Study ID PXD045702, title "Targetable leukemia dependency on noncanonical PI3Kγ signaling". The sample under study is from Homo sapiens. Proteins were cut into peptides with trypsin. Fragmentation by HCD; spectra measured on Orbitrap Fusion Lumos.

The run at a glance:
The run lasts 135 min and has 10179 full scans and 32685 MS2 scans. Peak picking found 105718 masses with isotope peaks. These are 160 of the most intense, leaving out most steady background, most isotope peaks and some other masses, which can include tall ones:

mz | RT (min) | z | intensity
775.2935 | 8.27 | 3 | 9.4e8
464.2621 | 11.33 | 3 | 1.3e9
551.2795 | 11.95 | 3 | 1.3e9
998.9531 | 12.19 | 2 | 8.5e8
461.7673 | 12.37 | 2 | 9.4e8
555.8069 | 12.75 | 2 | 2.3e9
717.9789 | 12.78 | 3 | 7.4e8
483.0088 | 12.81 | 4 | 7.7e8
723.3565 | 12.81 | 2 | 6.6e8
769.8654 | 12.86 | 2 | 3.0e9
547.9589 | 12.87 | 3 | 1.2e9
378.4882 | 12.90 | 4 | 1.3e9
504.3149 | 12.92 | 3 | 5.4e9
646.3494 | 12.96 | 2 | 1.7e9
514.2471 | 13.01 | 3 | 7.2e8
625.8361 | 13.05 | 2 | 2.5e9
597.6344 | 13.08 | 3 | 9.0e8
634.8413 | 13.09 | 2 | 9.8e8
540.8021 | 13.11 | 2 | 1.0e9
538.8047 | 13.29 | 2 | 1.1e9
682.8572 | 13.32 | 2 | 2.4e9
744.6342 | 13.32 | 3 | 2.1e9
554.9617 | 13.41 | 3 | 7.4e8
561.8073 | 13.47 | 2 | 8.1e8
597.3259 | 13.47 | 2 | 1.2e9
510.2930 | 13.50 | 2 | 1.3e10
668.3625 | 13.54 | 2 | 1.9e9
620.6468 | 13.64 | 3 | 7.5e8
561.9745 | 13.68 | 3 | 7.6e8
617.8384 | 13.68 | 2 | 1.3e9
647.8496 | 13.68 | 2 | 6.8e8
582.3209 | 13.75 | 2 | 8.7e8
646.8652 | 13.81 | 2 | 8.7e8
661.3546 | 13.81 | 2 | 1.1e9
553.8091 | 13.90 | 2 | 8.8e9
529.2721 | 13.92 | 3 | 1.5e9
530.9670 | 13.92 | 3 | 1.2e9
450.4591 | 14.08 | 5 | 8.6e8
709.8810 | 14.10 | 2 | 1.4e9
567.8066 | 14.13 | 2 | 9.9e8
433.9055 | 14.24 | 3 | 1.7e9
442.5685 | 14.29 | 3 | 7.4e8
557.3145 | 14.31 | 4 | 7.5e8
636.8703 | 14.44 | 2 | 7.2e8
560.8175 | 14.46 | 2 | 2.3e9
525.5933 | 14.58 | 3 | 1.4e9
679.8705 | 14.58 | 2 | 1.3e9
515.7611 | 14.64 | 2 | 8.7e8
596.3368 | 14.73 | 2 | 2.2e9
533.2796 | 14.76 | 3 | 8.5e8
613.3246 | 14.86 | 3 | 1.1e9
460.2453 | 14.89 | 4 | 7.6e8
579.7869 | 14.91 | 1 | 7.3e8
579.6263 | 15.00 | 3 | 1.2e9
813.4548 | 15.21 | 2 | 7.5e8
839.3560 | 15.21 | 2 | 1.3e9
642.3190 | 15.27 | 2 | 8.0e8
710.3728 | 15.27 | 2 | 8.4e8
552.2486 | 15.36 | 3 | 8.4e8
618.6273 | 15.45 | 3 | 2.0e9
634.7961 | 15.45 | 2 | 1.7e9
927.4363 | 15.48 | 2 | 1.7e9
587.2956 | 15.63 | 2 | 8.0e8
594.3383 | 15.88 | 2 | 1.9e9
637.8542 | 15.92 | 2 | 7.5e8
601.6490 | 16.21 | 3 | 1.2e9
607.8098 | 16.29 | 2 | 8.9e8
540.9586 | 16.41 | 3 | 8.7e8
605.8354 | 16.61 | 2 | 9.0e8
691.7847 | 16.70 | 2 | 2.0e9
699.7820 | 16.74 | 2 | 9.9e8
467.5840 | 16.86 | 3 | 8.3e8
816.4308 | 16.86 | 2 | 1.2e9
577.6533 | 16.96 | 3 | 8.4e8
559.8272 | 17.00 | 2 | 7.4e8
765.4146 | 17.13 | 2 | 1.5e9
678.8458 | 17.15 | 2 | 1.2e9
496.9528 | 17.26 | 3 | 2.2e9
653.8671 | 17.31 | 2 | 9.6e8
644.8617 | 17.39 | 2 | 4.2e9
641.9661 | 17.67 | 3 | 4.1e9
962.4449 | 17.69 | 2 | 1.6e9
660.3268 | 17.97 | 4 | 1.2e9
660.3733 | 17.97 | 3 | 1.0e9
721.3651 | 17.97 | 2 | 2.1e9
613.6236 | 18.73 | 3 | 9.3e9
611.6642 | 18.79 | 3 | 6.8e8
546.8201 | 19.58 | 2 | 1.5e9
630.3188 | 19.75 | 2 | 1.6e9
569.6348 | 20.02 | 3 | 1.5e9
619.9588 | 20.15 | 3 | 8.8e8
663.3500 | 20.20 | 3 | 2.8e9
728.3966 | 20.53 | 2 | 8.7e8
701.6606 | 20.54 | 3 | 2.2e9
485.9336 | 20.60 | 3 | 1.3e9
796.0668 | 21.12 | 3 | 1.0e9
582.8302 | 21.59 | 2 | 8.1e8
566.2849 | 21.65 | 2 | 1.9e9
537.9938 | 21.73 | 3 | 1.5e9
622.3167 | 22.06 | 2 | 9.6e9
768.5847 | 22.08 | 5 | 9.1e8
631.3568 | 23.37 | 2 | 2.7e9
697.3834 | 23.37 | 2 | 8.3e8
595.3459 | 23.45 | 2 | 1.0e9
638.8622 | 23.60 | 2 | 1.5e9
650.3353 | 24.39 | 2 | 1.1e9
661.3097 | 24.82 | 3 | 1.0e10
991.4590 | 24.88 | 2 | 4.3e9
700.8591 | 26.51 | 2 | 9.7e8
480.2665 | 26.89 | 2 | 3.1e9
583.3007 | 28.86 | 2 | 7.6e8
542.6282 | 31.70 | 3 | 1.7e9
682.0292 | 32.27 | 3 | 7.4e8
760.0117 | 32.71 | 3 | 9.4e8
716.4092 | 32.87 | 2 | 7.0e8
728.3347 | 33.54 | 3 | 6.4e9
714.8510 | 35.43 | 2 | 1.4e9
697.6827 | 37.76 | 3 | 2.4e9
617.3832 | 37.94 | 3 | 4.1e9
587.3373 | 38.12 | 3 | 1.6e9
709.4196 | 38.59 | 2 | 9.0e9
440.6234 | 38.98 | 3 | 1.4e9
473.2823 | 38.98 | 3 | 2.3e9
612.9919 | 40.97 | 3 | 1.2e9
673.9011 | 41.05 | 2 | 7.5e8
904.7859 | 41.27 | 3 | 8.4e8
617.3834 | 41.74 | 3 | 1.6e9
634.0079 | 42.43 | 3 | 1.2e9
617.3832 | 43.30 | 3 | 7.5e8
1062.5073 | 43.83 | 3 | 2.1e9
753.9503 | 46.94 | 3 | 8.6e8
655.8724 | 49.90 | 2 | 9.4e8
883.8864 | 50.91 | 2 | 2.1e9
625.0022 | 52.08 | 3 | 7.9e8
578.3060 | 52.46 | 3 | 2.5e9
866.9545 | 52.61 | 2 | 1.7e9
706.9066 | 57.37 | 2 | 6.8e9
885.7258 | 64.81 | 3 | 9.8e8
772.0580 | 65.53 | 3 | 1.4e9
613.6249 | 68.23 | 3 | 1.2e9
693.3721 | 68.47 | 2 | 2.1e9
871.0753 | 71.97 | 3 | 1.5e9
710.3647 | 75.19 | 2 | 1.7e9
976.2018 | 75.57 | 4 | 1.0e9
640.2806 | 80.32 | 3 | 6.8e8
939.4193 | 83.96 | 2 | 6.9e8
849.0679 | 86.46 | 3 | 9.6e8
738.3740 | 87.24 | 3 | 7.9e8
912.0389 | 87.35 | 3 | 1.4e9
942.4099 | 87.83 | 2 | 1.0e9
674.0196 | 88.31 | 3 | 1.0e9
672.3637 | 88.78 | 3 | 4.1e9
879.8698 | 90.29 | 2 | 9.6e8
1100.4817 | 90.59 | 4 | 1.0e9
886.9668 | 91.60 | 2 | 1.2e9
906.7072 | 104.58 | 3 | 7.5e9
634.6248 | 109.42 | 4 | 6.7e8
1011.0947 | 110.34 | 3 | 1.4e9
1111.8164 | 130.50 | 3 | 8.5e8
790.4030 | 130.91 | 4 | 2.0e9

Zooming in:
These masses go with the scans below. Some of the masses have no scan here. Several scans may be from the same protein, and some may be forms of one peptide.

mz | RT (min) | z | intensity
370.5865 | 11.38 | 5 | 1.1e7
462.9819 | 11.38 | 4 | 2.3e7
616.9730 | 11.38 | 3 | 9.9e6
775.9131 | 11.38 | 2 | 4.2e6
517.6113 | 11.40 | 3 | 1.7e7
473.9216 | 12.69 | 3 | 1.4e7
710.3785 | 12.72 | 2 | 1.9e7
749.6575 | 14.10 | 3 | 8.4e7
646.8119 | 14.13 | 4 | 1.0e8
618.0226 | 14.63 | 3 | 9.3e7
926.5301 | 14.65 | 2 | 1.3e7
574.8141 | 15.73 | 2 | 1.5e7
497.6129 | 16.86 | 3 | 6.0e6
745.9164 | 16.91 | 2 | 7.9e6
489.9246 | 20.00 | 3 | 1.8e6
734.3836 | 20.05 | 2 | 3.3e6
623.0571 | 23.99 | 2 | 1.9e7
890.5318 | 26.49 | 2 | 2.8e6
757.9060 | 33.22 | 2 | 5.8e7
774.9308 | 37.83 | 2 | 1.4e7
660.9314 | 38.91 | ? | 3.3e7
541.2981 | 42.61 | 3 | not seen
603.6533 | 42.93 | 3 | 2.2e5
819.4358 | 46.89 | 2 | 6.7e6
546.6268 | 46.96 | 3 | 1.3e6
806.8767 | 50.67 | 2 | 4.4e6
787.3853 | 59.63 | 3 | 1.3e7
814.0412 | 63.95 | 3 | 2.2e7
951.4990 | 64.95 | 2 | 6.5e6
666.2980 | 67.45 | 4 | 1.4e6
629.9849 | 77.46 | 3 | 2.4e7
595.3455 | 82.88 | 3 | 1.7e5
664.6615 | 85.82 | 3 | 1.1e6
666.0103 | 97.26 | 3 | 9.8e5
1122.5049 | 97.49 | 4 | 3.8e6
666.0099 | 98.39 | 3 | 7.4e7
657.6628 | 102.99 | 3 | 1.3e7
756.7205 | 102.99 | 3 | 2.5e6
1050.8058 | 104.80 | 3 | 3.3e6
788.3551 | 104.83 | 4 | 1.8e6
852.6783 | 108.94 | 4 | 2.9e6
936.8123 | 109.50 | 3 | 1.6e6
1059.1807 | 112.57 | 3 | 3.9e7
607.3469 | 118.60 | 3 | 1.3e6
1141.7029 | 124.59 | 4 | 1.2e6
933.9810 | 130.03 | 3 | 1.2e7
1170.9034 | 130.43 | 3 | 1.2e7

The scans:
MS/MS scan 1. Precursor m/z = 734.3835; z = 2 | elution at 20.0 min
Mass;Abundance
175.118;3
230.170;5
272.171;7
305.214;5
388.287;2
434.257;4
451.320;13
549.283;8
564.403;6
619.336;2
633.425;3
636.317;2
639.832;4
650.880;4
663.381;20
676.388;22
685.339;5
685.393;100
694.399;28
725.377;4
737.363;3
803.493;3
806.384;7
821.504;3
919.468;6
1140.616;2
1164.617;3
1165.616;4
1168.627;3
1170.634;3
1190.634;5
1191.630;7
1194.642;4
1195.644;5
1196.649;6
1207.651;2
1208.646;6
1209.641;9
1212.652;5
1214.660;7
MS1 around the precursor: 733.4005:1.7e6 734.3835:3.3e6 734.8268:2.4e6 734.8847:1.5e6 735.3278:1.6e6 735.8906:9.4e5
Hits:
#1 (tmtpro)-EDSTS(ph)IK(tmtpro) - 98%
Protein: Oxidation resistance protein 1 (OXR1, Q8N573)
Explained peaks:
305.214 intact tag
434.257 b1
451.320 y1
549.283 b2
564.403 y2
633.425 y3-98
636.317 b3
685.393 precursor-98^2
725.377 precursor-18^2
737.363 b4
806.384 b5-98
821.504 y5-98

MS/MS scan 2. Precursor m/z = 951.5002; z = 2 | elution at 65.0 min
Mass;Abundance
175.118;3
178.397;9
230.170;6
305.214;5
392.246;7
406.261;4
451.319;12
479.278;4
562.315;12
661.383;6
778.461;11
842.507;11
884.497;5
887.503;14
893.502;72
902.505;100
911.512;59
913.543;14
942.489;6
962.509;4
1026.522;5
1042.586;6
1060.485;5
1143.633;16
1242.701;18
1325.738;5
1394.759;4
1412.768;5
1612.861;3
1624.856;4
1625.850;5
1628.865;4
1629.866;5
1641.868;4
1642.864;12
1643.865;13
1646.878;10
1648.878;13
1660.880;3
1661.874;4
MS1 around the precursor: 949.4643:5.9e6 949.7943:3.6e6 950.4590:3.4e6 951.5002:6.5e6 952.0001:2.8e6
Hits:
#1 (tmtpro)-SST(ph)VTEAPIAVVTSR - 98%
Protein: Serine/threonine-protein kinase Nek9 (NEK9, Q8TD19)
Explained peaks:
175.118 y1
305.214 intact tag
392.246 b1
479.278 b2
562.315 b3-98
661.383 b4-98
842.507 y8
902.505 precursor-98^2
913.543 y9
942.489 precursor-18^2
962.509 b7-98
1042.586 y10
1060.485 b7
1143.633 y11
1242.701 y12
1325.738 y13-98
1412.768 y14-98

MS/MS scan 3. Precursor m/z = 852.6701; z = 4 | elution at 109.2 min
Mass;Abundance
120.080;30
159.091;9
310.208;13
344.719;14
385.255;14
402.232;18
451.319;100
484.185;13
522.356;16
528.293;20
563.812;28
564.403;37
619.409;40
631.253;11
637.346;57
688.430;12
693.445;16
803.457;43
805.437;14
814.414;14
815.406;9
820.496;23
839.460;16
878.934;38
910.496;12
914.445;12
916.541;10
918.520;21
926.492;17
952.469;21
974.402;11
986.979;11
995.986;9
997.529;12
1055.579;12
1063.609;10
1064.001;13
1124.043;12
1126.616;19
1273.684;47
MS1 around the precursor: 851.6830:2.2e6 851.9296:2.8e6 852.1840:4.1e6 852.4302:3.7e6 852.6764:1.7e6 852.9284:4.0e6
Hits:
#1 (tmtpro)-ENTGVLHAFPPC(cam)EFSQQFLDS(ph)PAK(tmtpro) - 99%
Protein: RNA-binding protein 15 (RBM15, Q96T37)
Explained peaks:
120.080 immonium F
310.208 y3^2
344.719 y4-98^2
402.232 y5-98^2
451.319 y1
484.185 int PPC(cam)E
522.356 y2
528.293 b7^2
563.812 b8^2
619.409 y3
631.253 int PPC(cam)EF
637.346 b9^2
688.430 y4-98
803.457 y5-98
805.437 b5
814.414 b12^2
878.934 b13^2
916.541 y6-98
918.520 b6
952.469 b14^2
986.979 b15-18^2
995.986 b15^2
1055.579 b7
1063.609 y7-98
1124.043 b17^2
1126.616 b8
1273.684 b9

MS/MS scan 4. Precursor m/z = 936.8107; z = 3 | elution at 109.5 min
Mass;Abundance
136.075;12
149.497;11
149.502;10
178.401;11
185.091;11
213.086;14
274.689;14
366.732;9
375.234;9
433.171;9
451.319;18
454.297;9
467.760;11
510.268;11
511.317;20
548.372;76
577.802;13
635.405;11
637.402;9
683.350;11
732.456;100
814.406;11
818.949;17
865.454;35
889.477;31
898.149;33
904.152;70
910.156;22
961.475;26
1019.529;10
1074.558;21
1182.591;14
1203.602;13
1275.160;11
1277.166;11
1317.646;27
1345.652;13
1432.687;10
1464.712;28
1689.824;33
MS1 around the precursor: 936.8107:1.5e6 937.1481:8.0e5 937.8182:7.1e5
Hits:
#1 (tmtpro)-K(tmtpro)TS(ph)NPQFNEIFYFEVTR - 80%
#2 (tmtpro)-K(tmtpro)T(ph)SNPQFNEIFYFEVTR - 20%
Too few site-determining ions to place the modification firmly.
Protein: Ras GTPase-activating protein 2 (RASA2, Q15283)
Explained peaks (top candidate):
136.075 immonium Y
375.234 y3
454.297 b3-98^2
511.317 b4-98^2
814.406 y6
818.949 b9-98^2
904.152 precursor-98^3
961.475 y7
1074.558 y8
1203.602 y9
1317.646 y10
1464.712 y11
1689.824 y13

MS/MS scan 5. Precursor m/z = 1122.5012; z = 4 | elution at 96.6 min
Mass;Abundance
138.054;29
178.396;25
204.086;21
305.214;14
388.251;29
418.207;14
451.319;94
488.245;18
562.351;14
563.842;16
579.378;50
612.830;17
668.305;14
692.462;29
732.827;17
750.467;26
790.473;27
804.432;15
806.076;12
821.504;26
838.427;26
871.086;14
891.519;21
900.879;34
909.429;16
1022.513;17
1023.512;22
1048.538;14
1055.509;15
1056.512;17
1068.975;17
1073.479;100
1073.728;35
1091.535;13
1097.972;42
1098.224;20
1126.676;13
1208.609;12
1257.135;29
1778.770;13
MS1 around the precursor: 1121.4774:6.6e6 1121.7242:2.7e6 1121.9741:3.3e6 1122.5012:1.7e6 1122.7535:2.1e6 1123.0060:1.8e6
Hits: no peptide assigned

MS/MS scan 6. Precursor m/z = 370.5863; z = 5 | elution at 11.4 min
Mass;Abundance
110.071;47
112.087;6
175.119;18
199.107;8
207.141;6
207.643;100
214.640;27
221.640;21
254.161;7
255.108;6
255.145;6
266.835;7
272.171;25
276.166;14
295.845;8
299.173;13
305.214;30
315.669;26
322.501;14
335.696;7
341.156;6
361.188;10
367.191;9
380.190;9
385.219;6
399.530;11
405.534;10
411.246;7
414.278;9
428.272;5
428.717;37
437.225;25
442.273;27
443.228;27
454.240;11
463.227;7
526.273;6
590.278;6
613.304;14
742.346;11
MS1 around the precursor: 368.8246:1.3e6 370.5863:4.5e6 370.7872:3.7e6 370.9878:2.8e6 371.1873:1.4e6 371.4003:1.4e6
Hits:
#1 (tmtpro)-HLDRS(ph)PESDRPR - 99%
Protein: RNA-binding protein 15 (RBM15, Q96T37)
Explained peaks:
110.071 immonium H
112.087 immonium R-17
175.119 y1
214.640 y3^2
221.640 b1^2
254.161 y2-18
255.145 y2-17
272.171 y2
276.166 b4^3
305.214 intact tag
315.669 y5^2
335.696 b3^2
380.190 y6^2
385.219 int LDR
411.246 y3-17
414.278 a1
428.272 y3
428.717 y7^2
442.273 b1
463.227 y8-98^2
526.273 y4-17
613.304 y5-17
742.346 y6-17

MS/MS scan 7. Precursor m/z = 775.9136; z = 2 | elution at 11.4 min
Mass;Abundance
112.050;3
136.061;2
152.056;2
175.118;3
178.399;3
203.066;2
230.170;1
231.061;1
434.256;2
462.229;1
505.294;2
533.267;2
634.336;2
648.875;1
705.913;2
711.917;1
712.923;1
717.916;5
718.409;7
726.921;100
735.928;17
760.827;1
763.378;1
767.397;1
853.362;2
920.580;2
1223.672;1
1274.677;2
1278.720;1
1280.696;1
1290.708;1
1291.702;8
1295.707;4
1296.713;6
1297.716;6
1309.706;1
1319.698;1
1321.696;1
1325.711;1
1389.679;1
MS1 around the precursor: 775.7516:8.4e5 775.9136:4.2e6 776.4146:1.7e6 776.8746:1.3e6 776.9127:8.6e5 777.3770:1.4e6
Hits:
#1 (tmtpro)-K(tmtpro)NS(ph)ASAER - 90%
Protein: RNA-binding protein 15 (RBM15, Q96T37)
Explained peaks:
175.118 y1
462.229 y4
533.267 y5
726.921 precursor-98^2
767.397 precursor-17^2
920.580 b3-98
1278.720 b7-98

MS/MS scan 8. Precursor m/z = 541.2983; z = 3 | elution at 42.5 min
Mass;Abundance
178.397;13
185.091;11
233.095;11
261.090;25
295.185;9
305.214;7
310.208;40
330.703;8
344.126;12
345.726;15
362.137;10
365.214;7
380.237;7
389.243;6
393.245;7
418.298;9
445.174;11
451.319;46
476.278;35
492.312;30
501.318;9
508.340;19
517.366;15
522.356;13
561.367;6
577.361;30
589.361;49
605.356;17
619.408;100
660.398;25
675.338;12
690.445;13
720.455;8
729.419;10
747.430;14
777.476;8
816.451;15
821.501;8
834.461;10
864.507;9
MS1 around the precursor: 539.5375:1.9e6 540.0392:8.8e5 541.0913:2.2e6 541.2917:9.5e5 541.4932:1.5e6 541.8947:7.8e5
Hits:
#1 (tmtpro)-GNLASSLS(ph)GK(tmtpro) - 99%
Protein: Microtubule-associated serine/threonine-protein kinase 2 (MAST2, Q6P0Q8)
Explained peaks:
305.214 intact tag
345.726 y4-98^2
389.243 y5-98^2
451.319 y1
476.278 b2
508.340 y2
561.367 a3
577.361 y3-98
589.361 b3
660.398 b4
675.338 y3
690.445 y4-98
729.419 b5-18
747.430 b5
777.476 y5-98
816.451 b6-18
834.461 b6
864.507 y6-98

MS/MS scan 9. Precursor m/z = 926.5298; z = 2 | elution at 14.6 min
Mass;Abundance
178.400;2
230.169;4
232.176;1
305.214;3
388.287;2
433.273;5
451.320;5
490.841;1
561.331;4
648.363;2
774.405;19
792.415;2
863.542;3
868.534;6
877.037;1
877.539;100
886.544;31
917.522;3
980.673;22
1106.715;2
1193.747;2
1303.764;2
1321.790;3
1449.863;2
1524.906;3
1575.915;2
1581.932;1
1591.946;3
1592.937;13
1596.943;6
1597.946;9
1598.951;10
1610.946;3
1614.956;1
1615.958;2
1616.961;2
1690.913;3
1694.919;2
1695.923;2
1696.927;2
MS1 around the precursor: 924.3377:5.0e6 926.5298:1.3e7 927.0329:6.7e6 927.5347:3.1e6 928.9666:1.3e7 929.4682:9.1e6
Hits:
#1 (tmtpro)-QQSGS(ph)PK(tmtpro)K(tmtpro) - 99%
Protein: CDKN2A-interacting protein (CDKN2AIP, Q9NXV6)
Explained peaks:
305.214 intact tag
433.273 b1
451.320 y1
561.331 b2
648.363 b3
774.405 b5-98
877.539 precursor-98^2
917.522 precursor-18^2
980.673 y3
1106.715 y5-98
1193.747 y6-98
1303.764 b7-98

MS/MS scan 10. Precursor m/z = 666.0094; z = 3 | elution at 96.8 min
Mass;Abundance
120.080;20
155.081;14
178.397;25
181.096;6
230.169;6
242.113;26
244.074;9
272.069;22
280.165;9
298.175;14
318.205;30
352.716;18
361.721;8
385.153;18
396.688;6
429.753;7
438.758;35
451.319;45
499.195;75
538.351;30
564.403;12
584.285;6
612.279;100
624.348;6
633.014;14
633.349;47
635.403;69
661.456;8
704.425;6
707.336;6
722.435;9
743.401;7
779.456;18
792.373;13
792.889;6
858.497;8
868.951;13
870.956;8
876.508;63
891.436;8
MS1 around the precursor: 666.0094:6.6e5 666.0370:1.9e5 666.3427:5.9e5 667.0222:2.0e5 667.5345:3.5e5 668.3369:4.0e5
Hits:
#1 (ac)-S(ph)C(cam)INLPTVLPGSPSK(tmtpro) - 99%
Protein: Thymidine kinase, cytosolic (TK1, P04183)
Explained peaks:
155.081 int PG
242.113 int PGS
272.069 b2-98
280.165 int PTV-18
298.175 int PTV
318.205 y3^2
352.716 y4-18^2
361.721 y4^2
385.153 b3-98
429.753 y6-18^2
438.758 y6^2
451.319 y1
499.195 b4-98
538.351 y2
612.279 b5-98
633.349 precursor-98^3
635.403 y3
704.425 y4-18
722.435 y4
779.456 y5
858.497 y6-18
876.508 y6

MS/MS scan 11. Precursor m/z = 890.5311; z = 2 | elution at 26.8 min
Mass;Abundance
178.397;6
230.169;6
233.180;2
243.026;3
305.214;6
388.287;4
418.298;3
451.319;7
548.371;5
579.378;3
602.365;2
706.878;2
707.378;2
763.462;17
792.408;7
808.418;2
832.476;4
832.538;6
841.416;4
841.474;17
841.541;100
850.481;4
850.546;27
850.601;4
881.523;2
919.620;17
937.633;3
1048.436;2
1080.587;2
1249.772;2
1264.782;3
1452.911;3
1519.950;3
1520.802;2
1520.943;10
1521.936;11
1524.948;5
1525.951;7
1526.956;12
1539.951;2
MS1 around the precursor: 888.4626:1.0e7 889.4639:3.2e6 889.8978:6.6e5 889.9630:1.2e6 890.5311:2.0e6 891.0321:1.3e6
Hits:
#1 (tmtpro)-LK(tmtpro)S(ph)PSQK(tmtpro) - 95%
Protein: RNA-binding protein 15 (RBM15, Q96T37)
Explained peaks:
305.214 intact tag
418.298 b1
451.319 y1
579.378 y2
763.462 y4
832.476 y5-98
841.541 precursor-98^2
850.601 b2
881.523 precursor-18^2
919.620 b3-98
1264.782 y6-98

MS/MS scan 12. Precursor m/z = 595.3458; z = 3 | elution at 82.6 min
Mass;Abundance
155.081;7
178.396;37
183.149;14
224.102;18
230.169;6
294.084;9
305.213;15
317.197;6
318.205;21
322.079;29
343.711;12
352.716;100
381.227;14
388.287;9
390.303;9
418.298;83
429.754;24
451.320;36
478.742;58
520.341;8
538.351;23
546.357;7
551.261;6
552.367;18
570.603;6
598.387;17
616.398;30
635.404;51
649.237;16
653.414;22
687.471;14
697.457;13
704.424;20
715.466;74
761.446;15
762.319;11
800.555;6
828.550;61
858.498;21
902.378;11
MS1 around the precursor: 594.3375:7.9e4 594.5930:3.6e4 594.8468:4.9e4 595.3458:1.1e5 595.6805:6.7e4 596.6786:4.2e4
Compared with scan 10, this peptide measures about 211.99 Da lighter. Recurring here: that scan's y1, y2, y3 and y3^2.
Hits:
#1 (tmtpro)-LPTVLPGS(ph)PSK(tmtpro) - 99%
Protein: Thymidine kinase, cytosolic (TK1, P04183)
Explained peaks:
155.081 int PG
305.213 intact tag
318.205 y3^2
322.079 int PGS(ph)
352.716 y4-98^2
381.227 y5-98^2
390.303 a1
418.298 b1
429.754 y6-98^2
451.320 y1
478.742 y6^2
520.341 y2-18
538.351 y2
598.387 b3-18
616.398 b3
635.404 y3
687.471 a4
697.457 b4-18
704.424 y4-98
715.466 b4
761.446 y5-98
800.555 a5
828.550 b5
858.498 y6-98

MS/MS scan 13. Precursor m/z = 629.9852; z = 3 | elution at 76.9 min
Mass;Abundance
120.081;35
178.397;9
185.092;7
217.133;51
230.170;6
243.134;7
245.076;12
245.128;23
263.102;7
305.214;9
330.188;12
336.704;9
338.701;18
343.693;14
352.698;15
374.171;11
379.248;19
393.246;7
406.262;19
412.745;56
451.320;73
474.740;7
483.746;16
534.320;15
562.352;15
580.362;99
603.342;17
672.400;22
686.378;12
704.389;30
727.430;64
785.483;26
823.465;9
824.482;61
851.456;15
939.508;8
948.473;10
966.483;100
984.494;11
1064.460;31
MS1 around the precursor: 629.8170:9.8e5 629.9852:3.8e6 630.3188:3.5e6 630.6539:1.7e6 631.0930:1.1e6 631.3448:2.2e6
Hits:
#1 (tmtpro)-TQS(ph)TFDPFEK(tmtpro) - 90%
#2 (tmtpro)-TQST(ph)FDPFEK(tmtpro) - 5%
Too few site-determining ions to place the modification firmly.
Protein: Cyclin-dependent kinase 14 (CDK14, O94921)
Explained peaks (top candidate):
120.081 immonium F
217.133 int PF-28
245.128 int PF
263.102 int FD
305.214 intact tag
374.171 int PFE
406.262 b1
412.745 y4^2
451.320 y1
534.320 b2
562.352 y2-18
580.362 y2
603.342 b3-98
704.389 b4-98
727.430 y3
824.482 y4
851.456 b5-98
939.508 y5
966.483 b6-98
1064.460 b6

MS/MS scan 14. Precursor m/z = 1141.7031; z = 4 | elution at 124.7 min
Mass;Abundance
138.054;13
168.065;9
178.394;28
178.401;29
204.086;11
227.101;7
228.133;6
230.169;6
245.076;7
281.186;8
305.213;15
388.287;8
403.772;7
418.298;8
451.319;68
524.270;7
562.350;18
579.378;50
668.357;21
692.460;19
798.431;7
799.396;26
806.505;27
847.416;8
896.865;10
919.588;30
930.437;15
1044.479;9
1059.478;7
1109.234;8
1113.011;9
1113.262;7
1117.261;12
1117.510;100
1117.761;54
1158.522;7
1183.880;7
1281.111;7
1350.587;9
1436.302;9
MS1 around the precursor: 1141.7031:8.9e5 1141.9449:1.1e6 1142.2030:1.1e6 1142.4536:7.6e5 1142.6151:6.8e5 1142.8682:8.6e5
Hits: none found

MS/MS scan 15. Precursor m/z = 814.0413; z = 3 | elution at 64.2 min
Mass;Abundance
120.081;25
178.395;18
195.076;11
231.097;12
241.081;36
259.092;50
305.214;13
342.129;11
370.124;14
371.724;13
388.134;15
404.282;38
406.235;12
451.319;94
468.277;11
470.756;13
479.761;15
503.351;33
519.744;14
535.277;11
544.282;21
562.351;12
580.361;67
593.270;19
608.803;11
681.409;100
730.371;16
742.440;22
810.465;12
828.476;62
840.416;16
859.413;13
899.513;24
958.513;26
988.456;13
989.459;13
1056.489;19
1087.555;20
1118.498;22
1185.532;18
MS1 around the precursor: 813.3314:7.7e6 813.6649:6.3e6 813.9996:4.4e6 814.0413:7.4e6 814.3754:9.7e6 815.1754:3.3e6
Hits:
#1 (tmtpro)-VVS(ph)S(ph)TSEEEEAFTEK(tmtpro) - 35%
#2 (tmtpro)-VVS(ph)ST(ph)SEEEEAFTEK(tmtpro) - 15%
#3 (tmtpro)-VVS(ph)STS(ph)EEEEAFTEK(tmtpro) - 15%
#4 (tmtpro)-VVSS(ph)T(ph)SEEEEAFTEK(tmtpro) - 15%
Too few site-determining ions to place the modification firmly.
Protein: Oxidation resistance protein 1 (OXR1, Q8N573)
Explained peaks (top candidate):
120.081 immonium F
231.097 int TE
241.081 int EE-18
259.092 int EE
305.214 intact tag
370.124 int EEE-18
388.134 int EEE
404.282 b1
451.319 y1
503.351 b2
562.351 y2-18
580.361 y2
681.409 y3
810.465 y4-18
828.476 y4
840.416 b5-98
899.513 y5
1056.489 b7-98
1185.532 b8-98

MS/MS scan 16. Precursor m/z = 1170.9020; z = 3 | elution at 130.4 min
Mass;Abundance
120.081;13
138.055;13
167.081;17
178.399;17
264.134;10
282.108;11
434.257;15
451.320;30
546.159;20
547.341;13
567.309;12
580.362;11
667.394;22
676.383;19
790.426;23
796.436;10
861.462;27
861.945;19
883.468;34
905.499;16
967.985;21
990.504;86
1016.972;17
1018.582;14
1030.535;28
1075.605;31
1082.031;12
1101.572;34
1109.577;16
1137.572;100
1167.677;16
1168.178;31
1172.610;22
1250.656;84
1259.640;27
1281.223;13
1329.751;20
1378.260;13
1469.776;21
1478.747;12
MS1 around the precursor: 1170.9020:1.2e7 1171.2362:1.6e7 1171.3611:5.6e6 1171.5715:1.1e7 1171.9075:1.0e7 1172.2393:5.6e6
Hits:
#1 (tmtpro)-ELENAEFIPMPDS(ph)PSPLSAAFSESEK(tmtpro) - 55%
#2 (tmtpro)-ELENAEFIPMPDSPS(ph)PLSAAFSESEK(tmtpro) - 45%
Too few site-determining ions to place the modification firmly.
Protein: Serine/threonine-protein kinase Nek9 (NEK9, Q8TD19)
Explained peaks (top candidate):
120.081 immonium F
434.257 b1
451.320 y1
547.341 b2
580.362 y2
667.394 y3
676.383 b3
790.426 b4
796.436 y4
861.462 b5
861.945 y14-98^2
883.468 y5
967.985 y16-98^2
990.504 b6
1016.972 y16^2
1030.535 y6
1082.031 y18-98^2
1101.572 y7
1109.577 a7
1137.572 b7
1172.610 y8
1250.656 b8
1259.640 y9
1469.776 y11
1478.747 b10

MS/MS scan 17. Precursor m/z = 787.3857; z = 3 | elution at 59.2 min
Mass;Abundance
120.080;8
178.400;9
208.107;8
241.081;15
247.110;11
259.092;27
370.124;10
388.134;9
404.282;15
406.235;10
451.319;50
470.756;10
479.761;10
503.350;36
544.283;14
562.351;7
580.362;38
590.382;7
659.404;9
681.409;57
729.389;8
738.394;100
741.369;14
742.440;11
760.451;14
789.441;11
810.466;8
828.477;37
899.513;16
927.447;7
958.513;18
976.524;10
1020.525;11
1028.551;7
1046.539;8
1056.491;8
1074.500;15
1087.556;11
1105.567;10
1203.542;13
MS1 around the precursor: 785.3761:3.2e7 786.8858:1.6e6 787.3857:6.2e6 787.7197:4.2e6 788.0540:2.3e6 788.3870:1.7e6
Hits:
#1 (tmtpro)-VVSS(ph)TSEEEEAFTEK(tmtpro) - 80%
#2 (tmtpro)-VVSST(ph)SEEEEAFTEK(tmtpro) - 10%
Too few site-determining ions to place the modification firmly.
Protein: Oxidation resistance protein 1 (OXR1, Q8N573)
Explained peaks (top candidate):
120.080 immonium F
241.081 int EE-18
259.092 int EE
370.124 int EEE-18
388.134 int EEE
404.282 b1
451.319 y1
503.350 b2
562.351 y2-18
580.362 y2
590.382 b3
659.404 b4-98
681.409 y3
760.451 b5-98
810.466 y4-18
828.477 y4
899.513 y5
927.447 b6-18
976.524 b7-98
1028.551 y6
1056.491 b7-18
1074.500 b7
1105.567 b8-98
1203.542 b8

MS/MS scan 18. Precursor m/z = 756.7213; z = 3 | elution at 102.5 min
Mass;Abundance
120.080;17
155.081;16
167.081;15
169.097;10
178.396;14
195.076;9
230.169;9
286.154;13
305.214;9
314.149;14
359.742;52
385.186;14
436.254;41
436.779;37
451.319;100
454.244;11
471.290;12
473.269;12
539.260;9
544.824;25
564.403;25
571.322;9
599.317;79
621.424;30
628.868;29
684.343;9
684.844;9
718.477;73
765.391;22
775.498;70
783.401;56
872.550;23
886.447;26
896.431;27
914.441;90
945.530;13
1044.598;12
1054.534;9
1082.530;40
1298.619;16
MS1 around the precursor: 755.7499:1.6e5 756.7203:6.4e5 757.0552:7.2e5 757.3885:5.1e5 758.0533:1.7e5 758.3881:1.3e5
Hits:
#1 (tmtpro)-MYPSMPAFS(ph)PGPGIK(tmtpro) - 99%
Protein: Sterol regulatory element-binding protein 1 (SREBF1, P36956)
Explained peaks:
120.080 immonium F
155.081 int PG
169.097 int PA
305.214 intact tag
359.742 y4^2
436.254 b1
436.779 y6^2
451.319 y1
471.290 y7-98^2
544.824 y8-98^2
564.403 y2
571.322 a2
599.317 b2
621.424 y3
628.868 y10-98^2
718.477 y4
765.391 b4-18
775.498 y5
783.401 b4
872.550 y6
886.447 a5
896.431 b5-18
914.441 b5
1054.534 a7
1082.530 b7
1298.619 b9-98

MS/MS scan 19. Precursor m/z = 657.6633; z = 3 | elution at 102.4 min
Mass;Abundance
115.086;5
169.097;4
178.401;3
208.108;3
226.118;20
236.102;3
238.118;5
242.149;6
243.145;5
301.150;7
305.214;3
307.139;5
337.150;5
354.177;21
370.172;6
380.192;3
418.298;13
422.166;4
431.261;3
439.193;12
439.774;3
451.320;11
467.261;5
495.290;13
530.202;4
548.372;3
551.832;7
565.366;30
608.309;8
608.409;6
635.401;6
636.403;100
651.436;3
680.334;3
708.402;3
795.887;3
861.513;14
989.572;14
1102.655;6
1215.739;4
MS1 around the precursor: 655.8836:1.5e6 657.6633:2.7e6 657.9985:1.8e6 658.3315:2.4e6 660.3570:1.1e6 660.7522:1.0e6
Hits:
#1 (tmtpro)-LFAPQQILQC(cam)S(ph)PAN - 99%
Protein: Thymidine kinase, cytosolic (TK1, P04183)
Explained peaks:
169.097 int AP
226.118 int PQ
242.149 int QI
301.150 y3
305.214 intact tag
354.177 int PQQ
370.172 y4-98
418.298 b1
467.261 int PQQI
530.202 y5-98
565.366 b2
608.409 a3
636.403 b3
708.402 int PQQILQ
861.513 b5
989.572 b6
1102.655 b7
1215.739 b8

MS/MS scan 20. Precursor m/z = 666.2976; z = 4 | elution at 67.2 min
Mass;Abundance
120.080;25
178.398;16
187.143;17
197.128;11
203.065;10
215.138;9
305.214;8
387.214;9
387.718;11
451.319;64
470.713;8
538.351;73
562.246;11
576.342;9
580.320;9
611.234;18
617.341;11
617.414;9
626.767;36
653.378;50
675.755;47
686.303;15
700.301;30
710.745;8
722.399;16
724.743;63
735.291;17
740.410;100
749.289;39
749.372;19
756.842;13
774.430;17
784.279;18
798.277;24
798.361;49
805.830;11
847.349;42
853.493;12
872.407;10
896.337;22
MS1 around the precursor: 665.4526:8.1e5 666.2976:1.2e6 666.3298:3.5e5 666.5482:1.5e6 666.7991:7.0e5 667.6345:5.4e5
Hits:
#1 (tmtpro)-RDS(ph)QS(ph)S(ph)NEFLTISDSK(tmtpro) - 95%
Protein: BMP-2-inducible protein kinase (BMP2K, Q9NSY1)
Explained peaks:
120.080 immonium F
187.143 int LT-28
197.128 int LT-18
203.065 int SD
215.138 int LT
305.214 intact tag
387.214 b4-98^2
451.319 y1
470.713 b5-98^2
538.351 y2
576.342 b2
611.234 b7-98^2
653.378 y3
675.755 b8-98^2
722.399 y4-18
724.743 b8^2
740.410 y4
749.289 b9-98^2
798.277 b9^2
805.830 b10-98^2
853.493 y5
896.337 b11-18^2

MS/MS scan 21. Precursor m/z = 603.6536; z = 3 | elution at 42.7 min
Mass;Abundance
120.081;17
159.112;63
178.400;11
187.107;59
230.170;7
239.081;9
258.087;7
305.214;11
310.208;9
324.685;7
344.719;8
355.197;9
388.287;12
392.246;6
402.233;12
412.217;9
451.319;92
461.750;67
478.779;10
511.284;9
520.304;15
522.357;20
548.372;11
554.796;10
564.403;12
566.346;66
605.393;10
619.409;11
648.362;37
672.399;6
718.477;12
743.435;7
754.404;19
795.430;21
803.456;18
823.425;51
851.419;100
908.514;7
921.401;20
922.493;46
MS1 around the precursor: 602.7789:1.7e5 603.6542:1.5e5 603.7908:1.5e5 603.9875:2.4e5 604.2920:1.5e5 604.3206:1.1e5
Compared with scan 3, the neutral mass is about 1598.71 Da lighter. Shared peaks include that scan's y1, y2, y3 and y3^2.
Hits:
#1 (tmtpro)-SQQFLDS(ph)PAK(tmtpro) - 99%
Protein: RNA-binding protein 15 (RBM15, Q96T37)
Explained peaks:
120.081 immonium F
305.214 intact tag
310.208 y3^2
344.719 y4-98^2
392.246 b1
402.233 y5-98^2
451.319 y1
520.304 b2
522.357 y2
619.409 y3
648.362 b3
795.430 b4
803.456 y5-98
908.514 b5

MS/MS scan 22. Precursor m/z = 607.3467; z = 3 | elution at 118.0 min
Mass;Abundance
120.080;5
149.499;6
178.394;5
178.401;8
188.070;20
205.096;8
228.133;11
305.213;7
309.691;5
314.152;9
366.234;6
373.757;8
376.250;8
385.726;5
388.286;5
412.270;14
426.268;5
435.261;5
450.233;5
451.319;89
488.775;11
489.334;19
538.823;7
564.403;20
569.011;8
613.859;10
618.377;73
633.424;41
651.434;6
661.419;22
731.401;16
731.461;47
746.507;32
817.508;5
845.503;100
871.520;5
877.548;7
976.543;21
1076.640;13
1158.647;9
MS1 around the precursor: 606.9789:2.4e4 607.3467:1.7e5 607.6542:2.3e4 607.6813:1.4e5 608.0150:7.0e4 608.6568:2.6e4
Hits:
#1 (tmtpro)-ALELNMLS(ph)LK(tmtpro) - 99%
Protein: Phosphoserine aminotransferase (PSAT1, Q9Y617)
Explained peaks:
228.133 int LN
305.213 intact tag
373.757 y4-98^2
376.250 b1
451.319 y1
489.334 b2
564.403 y2
618.377 b3
633.424 y3-98
731.401 y3
731.461 b4
746.507 y4-98
817.508 a5
845.503 b5
877.548 y5-98
976.543 b6
1158.647 b8-98

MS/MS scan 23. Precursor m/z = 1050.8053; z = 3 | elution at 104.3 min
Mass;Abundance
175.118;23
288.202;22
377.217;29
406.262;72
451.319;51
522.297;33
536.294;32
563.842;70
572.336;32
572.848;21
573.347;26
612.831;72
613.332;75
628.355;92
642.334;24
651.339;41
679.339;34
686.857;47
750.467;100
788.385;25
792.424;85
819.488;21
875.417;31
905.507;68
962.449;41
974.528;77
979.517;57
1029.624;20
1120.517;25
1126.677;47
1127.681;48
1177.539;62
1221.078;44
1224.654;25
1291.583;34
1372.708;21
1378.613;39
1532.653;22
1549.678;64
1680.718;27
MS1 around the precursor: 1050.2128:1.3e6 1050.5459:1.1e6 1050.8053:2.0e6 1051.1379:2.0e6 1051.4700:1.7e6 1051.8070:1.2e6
Hits:
#1 (tmtpro)-GMEGLIS(ph)PTEAMGNSNGASSSC(cam)PGWLR - 99%
Protein: Serine/threonine-protein kinase Nek9 (NEK9, Q8TD19)
Explained peaks:
175.118 y1
288.202 y2
628.355 y5
679.339 b4
788.385 y6
792.424 b5
875.417 y7
905.507 b6
962.449 y8
974.528 b7-98
1120.517 y10
1177.539 y11
1291.583 y12
1372.708 b11-98
1378.613 y13
1532.653 y15-17
1549.678 y15
1680.718 y16

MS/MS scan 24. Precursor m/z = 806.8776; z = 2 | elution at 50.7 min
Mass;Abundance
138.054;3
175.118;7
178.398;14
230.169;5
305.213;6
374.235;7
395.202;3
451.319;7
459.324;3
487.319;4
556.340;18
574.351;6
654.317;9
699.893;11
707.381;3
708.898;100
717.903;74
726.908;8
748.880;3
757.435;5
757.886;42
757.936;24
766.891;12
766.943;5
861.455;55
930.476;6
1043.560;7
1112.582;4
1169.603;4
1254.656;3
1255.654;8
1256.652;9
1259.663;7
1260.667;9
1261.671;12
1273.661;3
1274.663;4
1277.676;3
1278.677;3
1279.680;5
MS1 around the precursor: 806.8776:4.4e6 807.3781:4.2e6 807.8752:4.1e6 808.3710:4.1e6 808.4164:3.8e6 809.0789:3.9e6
Hits:
#1 (tmtpro)-S(ph)LS(ph)PGGAALGYR - 99%
Protein: RNA-binding protein 15 (RBM15, Q96T37)
Explained peaks:
175.118 y1
305.213 intact tag
395.202 y3
487.319 b2-98
654.317 b3-98
707.381 y7
757.886 precursor-98^2
861.455 y9
930.476 y10-98
1043.560 y11-98

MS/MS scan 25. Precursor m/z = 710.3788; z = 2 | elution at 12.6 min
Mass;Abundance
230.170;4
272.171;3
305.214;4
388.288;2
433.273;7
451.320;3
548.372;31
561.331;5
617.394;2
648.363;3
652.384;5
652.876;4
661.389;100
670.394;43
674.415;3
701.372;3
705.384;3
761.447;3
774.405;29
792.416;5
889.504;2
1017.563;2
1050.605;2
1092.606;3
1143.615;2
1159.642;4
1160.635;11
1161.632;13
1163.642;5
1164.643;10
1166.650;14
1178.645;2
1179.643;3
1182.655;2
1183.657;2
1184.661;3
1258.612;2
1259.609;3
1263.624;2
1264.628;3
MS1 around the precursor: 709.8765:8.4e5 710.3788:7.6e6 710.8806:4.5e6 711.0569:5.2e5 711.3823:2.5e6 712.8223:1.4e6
Relative to scan 9, the neutral mass is about 432.30 Da lighter. Shared peaks include that scan's b1, b2, b3 and y1. Moved by the same mass: scan 9's y3 to 548.372 (y2 here).
Hits:
#1 (tmtpro)-QQSGS(ph)PK(tmtpro) - 99%
Protein: CDKN2A-interacting protein (CDKN2AIP, Q9NXV6)
Explained peaks:
305.214 intact tag
433.273 b1
451.320 y1
548.372 y2
561.331 b2
617.394 y3-98
648.363 b3
661.389 precursor-98^2
674.415 y4-98
701.372 precursor-18^2
705.384 b4
761.447 y5-98
774.405 b5-98
889.504 y6-98

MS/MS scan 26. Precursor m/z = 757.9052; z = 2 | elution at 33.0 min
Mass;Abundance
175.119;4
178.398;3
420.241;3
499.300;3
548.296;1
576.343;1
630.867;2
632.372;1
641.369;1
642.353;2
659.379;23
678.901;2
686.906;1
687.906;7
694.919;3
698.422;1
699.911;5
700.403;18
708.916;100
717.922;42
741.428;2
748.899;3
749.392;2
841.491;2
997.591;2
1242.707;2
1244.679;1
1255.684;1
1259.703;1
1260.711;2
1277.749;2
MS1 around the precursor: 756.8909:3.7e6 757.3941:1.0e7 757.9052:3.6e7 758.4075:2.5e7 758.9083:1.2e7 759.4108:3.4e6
Hits:
#1 (tmtpro)-DRT(ph)PPLLYR - 99%
Protein: RNA-binding protein 15 (RBM15, Q96T37)
Explained peaks:
175.119 y1
420.241 b1
499.300 y8-98^2
548.296 y8^2
576.343 b2
659.379 b3-98
708.916 precursor-98^2
741.428 y6-17
748.899 precursor-18^2
749.392 precursor-17^2
841.491 y7-98
997.591 y8-98
1242.707 b8-98

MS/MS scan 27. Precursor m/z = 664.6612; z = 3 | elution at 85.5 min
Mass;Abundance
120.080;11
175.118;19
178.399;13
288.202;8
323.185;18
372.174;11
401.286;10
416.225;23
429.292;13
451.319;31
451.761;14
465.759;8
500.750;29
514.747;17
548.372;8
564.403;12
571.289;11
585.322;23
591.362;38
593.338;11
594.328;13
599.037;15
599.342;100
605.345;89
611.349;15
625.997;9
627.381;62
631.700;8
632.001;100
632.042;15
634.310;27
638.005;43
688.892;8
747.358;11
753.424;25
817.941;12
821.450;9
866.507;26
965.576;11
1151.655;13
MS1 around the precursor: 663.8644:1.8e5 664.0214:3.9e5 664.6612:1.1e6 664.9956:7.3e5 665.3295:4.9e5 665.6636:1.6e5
Hits:
#1 (tmtpro)-DRS(ph)WVIGS(ph)PEILR - 99%
Protein: Microtubule-associated serine/threonine-protein kinase 2 (MAST2, Q6P0Q8)
Explained peaks:
175.118 y1
288.202 y2
323.185 b3-98^2
372.174 b3^2
401.286 y3
416.225 b4-98^2
465.759 b5-98^2
514.747 b5^2
571.289 b6^2
627.381 y5
632.001 precursor-98^3
634.310 b8-98^2
747.358 b10-98^2
753.424 y7-98
866.507 y8-98
965.576 y9-98
1151.655 y10-98

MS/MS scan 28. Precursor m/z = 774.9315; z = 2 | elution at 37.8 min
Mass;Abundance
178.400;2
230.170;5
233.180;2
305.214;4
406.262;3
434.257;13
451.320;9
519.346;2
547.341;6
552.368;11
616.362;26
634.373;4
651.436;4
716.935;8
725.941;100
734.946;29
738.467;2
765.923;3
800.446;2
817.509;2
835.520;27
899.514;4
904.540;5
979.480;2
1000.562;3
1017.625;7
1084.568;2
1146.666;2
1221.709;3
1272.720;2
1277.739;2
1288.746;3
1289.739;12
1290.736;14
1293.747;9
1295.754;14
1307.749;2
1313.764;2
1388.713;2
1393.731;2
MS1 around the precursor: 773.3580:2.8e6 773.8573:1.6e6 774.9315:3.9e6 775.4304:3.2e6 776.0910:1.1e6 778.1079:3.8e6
Hits:
#1 (tmtpro)-EIS(ph)PSVTK(tmtpro) - 99%
Protein: RING1 and YY1-binding protein (RYBP, Q8N488)
Explained peaks:
305.214 intact tag
406.262 a1
434.257 b1
451.320 y1
519.346 a2
547.341 b2
552.368 y2
616.362 b3-98
651.436 y3
725.941 precursor-98^2
738.467 y4
765.923 precursor-18^2
800.446 b5-98
817.509 y5-18
835.520 y5
899.514 b6-98
904.540 y6-98
979.480 b6-18
1000.562 b7-98
1017.625 y7-98

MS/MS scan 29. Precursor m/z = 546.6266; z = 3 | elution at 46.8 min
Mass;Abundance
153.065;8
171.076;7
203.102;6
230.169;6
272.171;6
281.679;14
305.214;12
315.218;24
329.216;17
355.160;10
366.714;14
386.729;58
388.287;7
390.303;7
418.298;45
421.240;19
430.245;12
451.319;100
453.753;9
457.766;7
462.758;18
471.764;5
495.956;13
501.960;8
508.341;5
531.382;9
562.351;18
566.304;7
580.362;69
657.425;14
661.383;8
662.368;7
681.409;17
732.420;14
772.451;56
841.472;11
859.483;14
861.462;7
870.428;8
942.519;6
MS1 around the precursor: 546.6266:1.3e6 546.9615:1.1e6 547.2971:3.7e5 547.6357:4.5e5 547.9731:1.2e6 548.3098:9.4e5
Hits:
#1 (tmtpro)-LLS(ph)GDSTEK(tmtpro) - 99%
Protein: Microtubule-associated serine/threonine-protein kinase 2 (MAST2, Q6P0Q8)
Explained peaks:
281.679 y2-18^2
305.214 intact tag
390.303 a1
418.298 b1
451.319 y1
531.382 b2
562.351 y2-18
580.362 y2
657.425 b4-98
681.409 y3
772.451 b5-98
859.483 b6-98
870.428 b5

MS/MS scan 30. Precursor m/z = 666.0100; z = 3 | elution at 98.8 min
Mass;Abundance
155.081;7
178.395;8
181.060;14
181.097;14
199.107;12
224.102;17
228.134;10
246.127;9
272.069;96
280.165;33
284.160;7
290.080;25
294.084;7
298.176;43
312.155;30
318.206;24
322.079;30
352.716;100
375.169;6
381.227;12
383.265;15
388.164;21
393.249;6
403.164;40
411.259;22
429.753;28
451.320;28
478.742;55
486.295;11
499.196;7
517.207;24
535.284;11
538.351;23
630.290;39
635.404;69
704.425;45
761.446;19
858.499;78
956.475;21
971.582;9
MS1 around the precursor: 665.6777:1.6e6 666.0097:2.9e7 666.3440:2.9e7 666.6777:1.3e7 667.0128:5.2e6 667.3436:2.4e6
Same precursor as scan 10, but 2 min later. A modification may sit on another residue here, which would move the fragments between the two sites. Recurring here: scan 10's y1, y2, y3 and y3^2.
Hits:
#1 (ac)-SC(cam)INLPTVLPGS(ph)PSK(tmtpro) - 99%
Protein: Thymidine kinase, cytosolic (TK1, P04183)
Explained peaks:
155.081 int PG
181.097 int PT-18
199.107 int PT
228.134 int IN
272.069 b2-18
280.165 int PTV-18
290.080 b2
298.176 int PTV
318.206 y3^2
322.079 int PGS(ph)
352.716 y4-98^2
375.169 a3
381.227 y5-98^2
388.164 int C(cam)IN
403.164 b3
411.259 int LPTV
429.753 y6-98^2
451.320 y1
478.742 y6^2
486.295 y7-98^2
499.196 b4-18
517.207 b4
535.284 y7^2
538.351 y2
630.290 b5
635.404 y3
704.425 y4-98
761.446 y5-98
858.499 y6-98
956.475 y6
971.582 y7-98

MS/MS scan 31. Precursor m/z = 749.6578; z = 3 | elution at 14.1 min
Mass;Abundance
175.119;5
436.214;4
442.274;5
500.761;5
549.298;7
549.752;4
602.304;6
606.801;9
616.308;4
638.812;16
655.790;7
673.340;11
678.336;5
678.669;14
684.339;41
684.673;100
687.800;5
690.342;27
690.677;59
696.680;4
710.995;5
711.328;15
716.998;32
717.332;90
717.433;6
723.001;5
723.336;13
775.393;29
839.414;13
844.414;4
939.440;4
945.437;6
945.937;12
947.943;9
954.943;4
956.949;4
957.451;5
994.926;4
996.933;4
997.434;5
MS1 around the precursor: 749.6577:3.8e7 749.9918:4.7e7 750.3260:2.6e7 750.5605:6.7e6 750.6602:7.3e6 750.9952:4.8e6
Hits:
#1 (tmtpro)-HC(cam)APS(ph)PDRS(ph)PELSSSR - 99%
Protein: RNA-binding protein 15 (RBM15, Q96T37)
Explained peaks:
175.119 y1
436.214 y4
442.274 b1
500.761 y9-98^2
549.298 y5
549.752 y9^2
602.304 b2
606.801 y11-98^2
655.790 y11^2
673.340 b3
678.336 y6
687.800 b9-98^2
716.998 precursor-98^3
775.393 y7
839.414 b5-98
844.414 y8-98

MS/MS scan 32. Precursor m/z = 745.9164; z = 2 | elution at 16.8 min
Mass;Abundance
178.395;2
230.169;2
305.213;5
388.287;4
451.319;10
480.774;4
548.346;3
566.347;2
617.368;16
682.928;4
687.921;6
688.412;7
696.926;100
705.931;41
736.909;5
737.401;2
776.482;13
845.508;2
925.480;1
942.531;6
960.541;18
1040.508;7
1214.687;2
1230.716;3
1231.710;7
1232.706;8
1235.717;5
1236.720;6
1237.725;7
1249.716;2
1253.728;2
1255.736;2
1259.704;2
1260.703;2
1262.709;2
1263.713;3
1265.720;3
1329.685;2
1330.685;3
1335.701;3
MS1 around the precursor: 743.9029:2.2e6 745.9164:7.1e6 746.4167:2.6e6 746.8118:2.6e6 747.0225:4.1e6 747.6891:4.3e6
Hits:
#1 (tmtpro)-SRS(ph)PLDK(tmtpro) - 95%
Protein: RNA-binding protein 15 (RBM15, Q96T37)
Explained peaks:
305.213 intact tag
451.319 y1
548.346 b2
566.347 y2
617.368 b3-98
696.926 precursor-98^2
736.909 precursor-18^2
737.401 precursor-17^2
776.482 y4
845.508 y5-98
925.480 b5
942.531 b6-98
1040.508 b6

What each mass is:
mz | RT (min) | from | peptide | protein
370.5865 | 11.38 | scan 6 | (tmtpro)-HLDRS(ph)PESDRPR | RBM15
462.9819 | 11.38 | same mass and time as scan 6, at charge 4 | (tmtpro)-HLDRS(ph)PESDRPR | RBM15
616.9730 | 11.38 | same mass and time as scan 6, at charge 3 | (tmtpro)-HLDRS(ph)PESDRPR | RBM15
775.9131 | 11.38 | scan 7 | (tmtpro)-K(tmtpro)NS(ph)ASAER | RBM15
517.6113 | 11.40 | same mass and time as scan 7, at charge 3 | (tmtpro)-K(tmtpro)NS(ph)ASAER | RBM15
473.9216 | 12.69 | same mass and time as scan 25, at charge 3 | (tmtpro)-QQSGS(ph)PK(tmtpro) | CDKN2AIP
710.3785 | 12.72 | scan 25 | (tmtpro)-QQSGS(ph)PK(tmtpro) | CDKN2AIP
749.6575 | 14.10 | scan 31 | (tmtpro)-HC(cam)APS(ph)PDRS(ph)PELSSSR | RBM15
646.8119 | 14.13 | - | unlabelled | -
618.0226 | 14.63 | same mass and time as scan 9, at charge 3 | (tmtpro)-QQSGS(ph)PK(tmtpro)K(tmtpro) | CDKN2AIP
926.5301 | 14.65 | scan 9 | (tmtpro)-QQSGS(ph)PK(tmtpro)K(tmtpro) | CDKN2AIP
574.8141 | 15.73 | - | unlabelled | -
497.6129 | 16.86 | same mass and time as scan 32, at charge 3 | (tmtpro)-SRS(ph)PLDK(tmtpro) | RBM15
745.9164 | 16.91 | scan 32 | (tmtpro)-SRS(ph)PLDK(tmtpro) | RBM15
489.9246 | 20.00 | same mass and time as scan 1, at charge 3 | (tmtpro)-EDSTS(ph)IK(tmtpro) | OXR1
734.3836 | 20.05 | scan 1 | (tmtpro)-EDSTS(ph)IK(tmtpro) | OXR1
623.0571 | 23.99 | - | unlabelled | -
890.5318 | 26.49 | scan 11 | (tmtpro)-LK(tmtpro)S(ph)PSQK(tmtpro) | RBM15
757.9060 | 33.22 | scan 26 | (tmtpro)-DRT(ph)PPLLYR | RBM15
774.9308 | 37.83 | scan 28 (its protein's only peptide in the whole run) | (tmtpro)-EIS(ph)PSVTK(tmtpro) | RYBP (rests on one peptide)
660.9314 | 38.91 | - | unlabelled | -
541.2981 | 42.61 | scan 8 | (tmtpro)-GNLASSLS(ph)GK(tmtpro) | MAST2
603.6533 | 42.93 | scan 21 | (tmtpro)-SQQFLDS(ph)PAK(tmtpro) | RBM15
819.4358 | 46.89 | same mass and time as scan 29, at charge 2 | (tmtpro)-LLS(ph)GDSTEK(tmtpro) | MAST2
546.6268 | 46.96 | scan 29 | (tmtpro)-LLS(ph)GDSTEK(tmtpro) | MAST2
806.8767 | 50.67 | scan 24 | (tmtpro)-S(ph)LS(ph)PGGAALGYR | RBM15
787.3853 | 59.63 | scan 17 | (tmtpro)-VVSS(ph)TSEEEEAFTEK(tmtpro) (site uncertain) | OXR1
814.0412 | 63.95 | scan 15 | (tmtpro)-VVS(ph)S(ph)TSEEEEAFTEK(tmtpro) (site uncertain) | OXR1
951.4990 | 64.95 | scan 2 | (tmtpro)-SST(ph)VTEAPIAVVTSR | NEK9
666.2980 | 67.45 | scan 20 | (tmtpro)-RDS(ph)QS(ph)S(ph)NEFLTISDSK(tmtpro) | BMP2K
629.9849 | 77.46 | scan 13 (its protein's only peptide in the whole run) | (tmtpro)-TQS(ph)TFDPFEK(tmtpro) (site uncertain) | CDK14 (rests on one peptide)
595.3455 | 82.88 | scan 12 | (tmtpro)-LPTVLPGS(ph)PSK(tmtpro) | TK1
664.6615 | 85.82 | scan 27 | (tmtpro)-DRS(ph)WVIGS(ph)PEILR | MAST2
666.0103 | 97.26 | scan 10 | (ac)-S(ph)C(cam)INLPTVLPGSPSK(tmtpro) | TK1
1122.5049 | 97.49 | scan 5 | unlabelled | -
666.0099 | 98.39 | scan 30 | (ac)-SC(cam)INLPTVLPGS(ph)PSK(tmtpro) | TK1
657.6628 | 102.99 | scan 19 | (tmtpro)-LFAPQQILQC(cam)S(ph)PAN | TK1
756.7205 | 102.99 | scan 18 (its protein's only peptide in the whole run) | (tmtpro)-MYPSMPAFS(ph)PGPGIK(tmtpro) | SREBF1 (rests on one peptide)
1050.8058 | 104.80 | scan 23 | (tmtpro)-GMEGLIS(ph)PTEAMGNSNGASSSC(cam)PGWLR | NEK9
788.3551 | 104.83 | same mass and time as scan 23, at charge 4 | (tmtpro)-GMEGLIS(ph)PTEAMGNSNGASSSC(cam)PGWLR | NEK9
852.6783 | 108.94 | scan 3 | (tmtpro)-ENTGVLHAFPPC(cam)EFSQQFLDS(ph)PAK(tmtpro) | RBM15
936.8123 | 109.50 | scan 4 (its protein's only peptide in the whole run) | (tmtpro)-K(tmtpro)TS(ph)NPQFNEIFYFEVTR (site uncertain) | RASA2 (rests on one peptide)
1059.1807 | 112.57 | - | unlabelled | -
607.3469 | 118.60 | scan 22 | (tmtpro)-ALELNMLS(ph)LK(tmtpro) | PSAT1
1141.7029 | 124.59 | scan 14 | unlabelled | -
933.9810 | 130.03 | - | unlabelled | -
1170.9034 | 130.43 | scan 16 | (tmtpro)-ELENAEFIPMPDS(ph)PSPLSAAFSESEK(tmtpro) (site uncertain) | NEK9

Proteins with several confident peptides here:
- Scans 1, 15 and 17: 2 peptides of Oxidation resistance protein 1 (OXR1, Q8N573). These scans cover residues 199-213 and 439-445 of its 874 residues.
- Scans 2, 16 and 23: 3 peptides of Serine/threonine-protein kinase Nek9 (NEK9, Q8TD19). These scans cover residues 331-345, 787-813 and 815-840 of its 979 residues.
- Scans 3, 6, 7, 11, 21, 24, 26, 31 and 32: 9 peptides of RNA-binding protein 15 (RBM15, Q96T37). These scans cover residues 257-263, 292-303, 566-574, 652-663, 666-681, 720-727, 763-769 and 915-938 of its 977 residues.
- Scans 8, 27 and 29: 3 peptides of Microtubule-associated serine/threonine-protein kinase 2 (MAST2, Q6P0Q8). These scans cover residues 101-110, 893-905 and 1030-1038 of its 1798 residues.
- Scans 9 and 25: 2 peptides of CDKN2A-interacting protein (CDKN2AIP, Q9NXV6). These scans cover residues 264-271 of its 580 residues.
- Scans 10, 12, 19 and 30: 3 peptides of Thymidine kinase, cytosolic (TK1, P04183). These scans cover residues 2-16 and 221-234 of its 234 residues.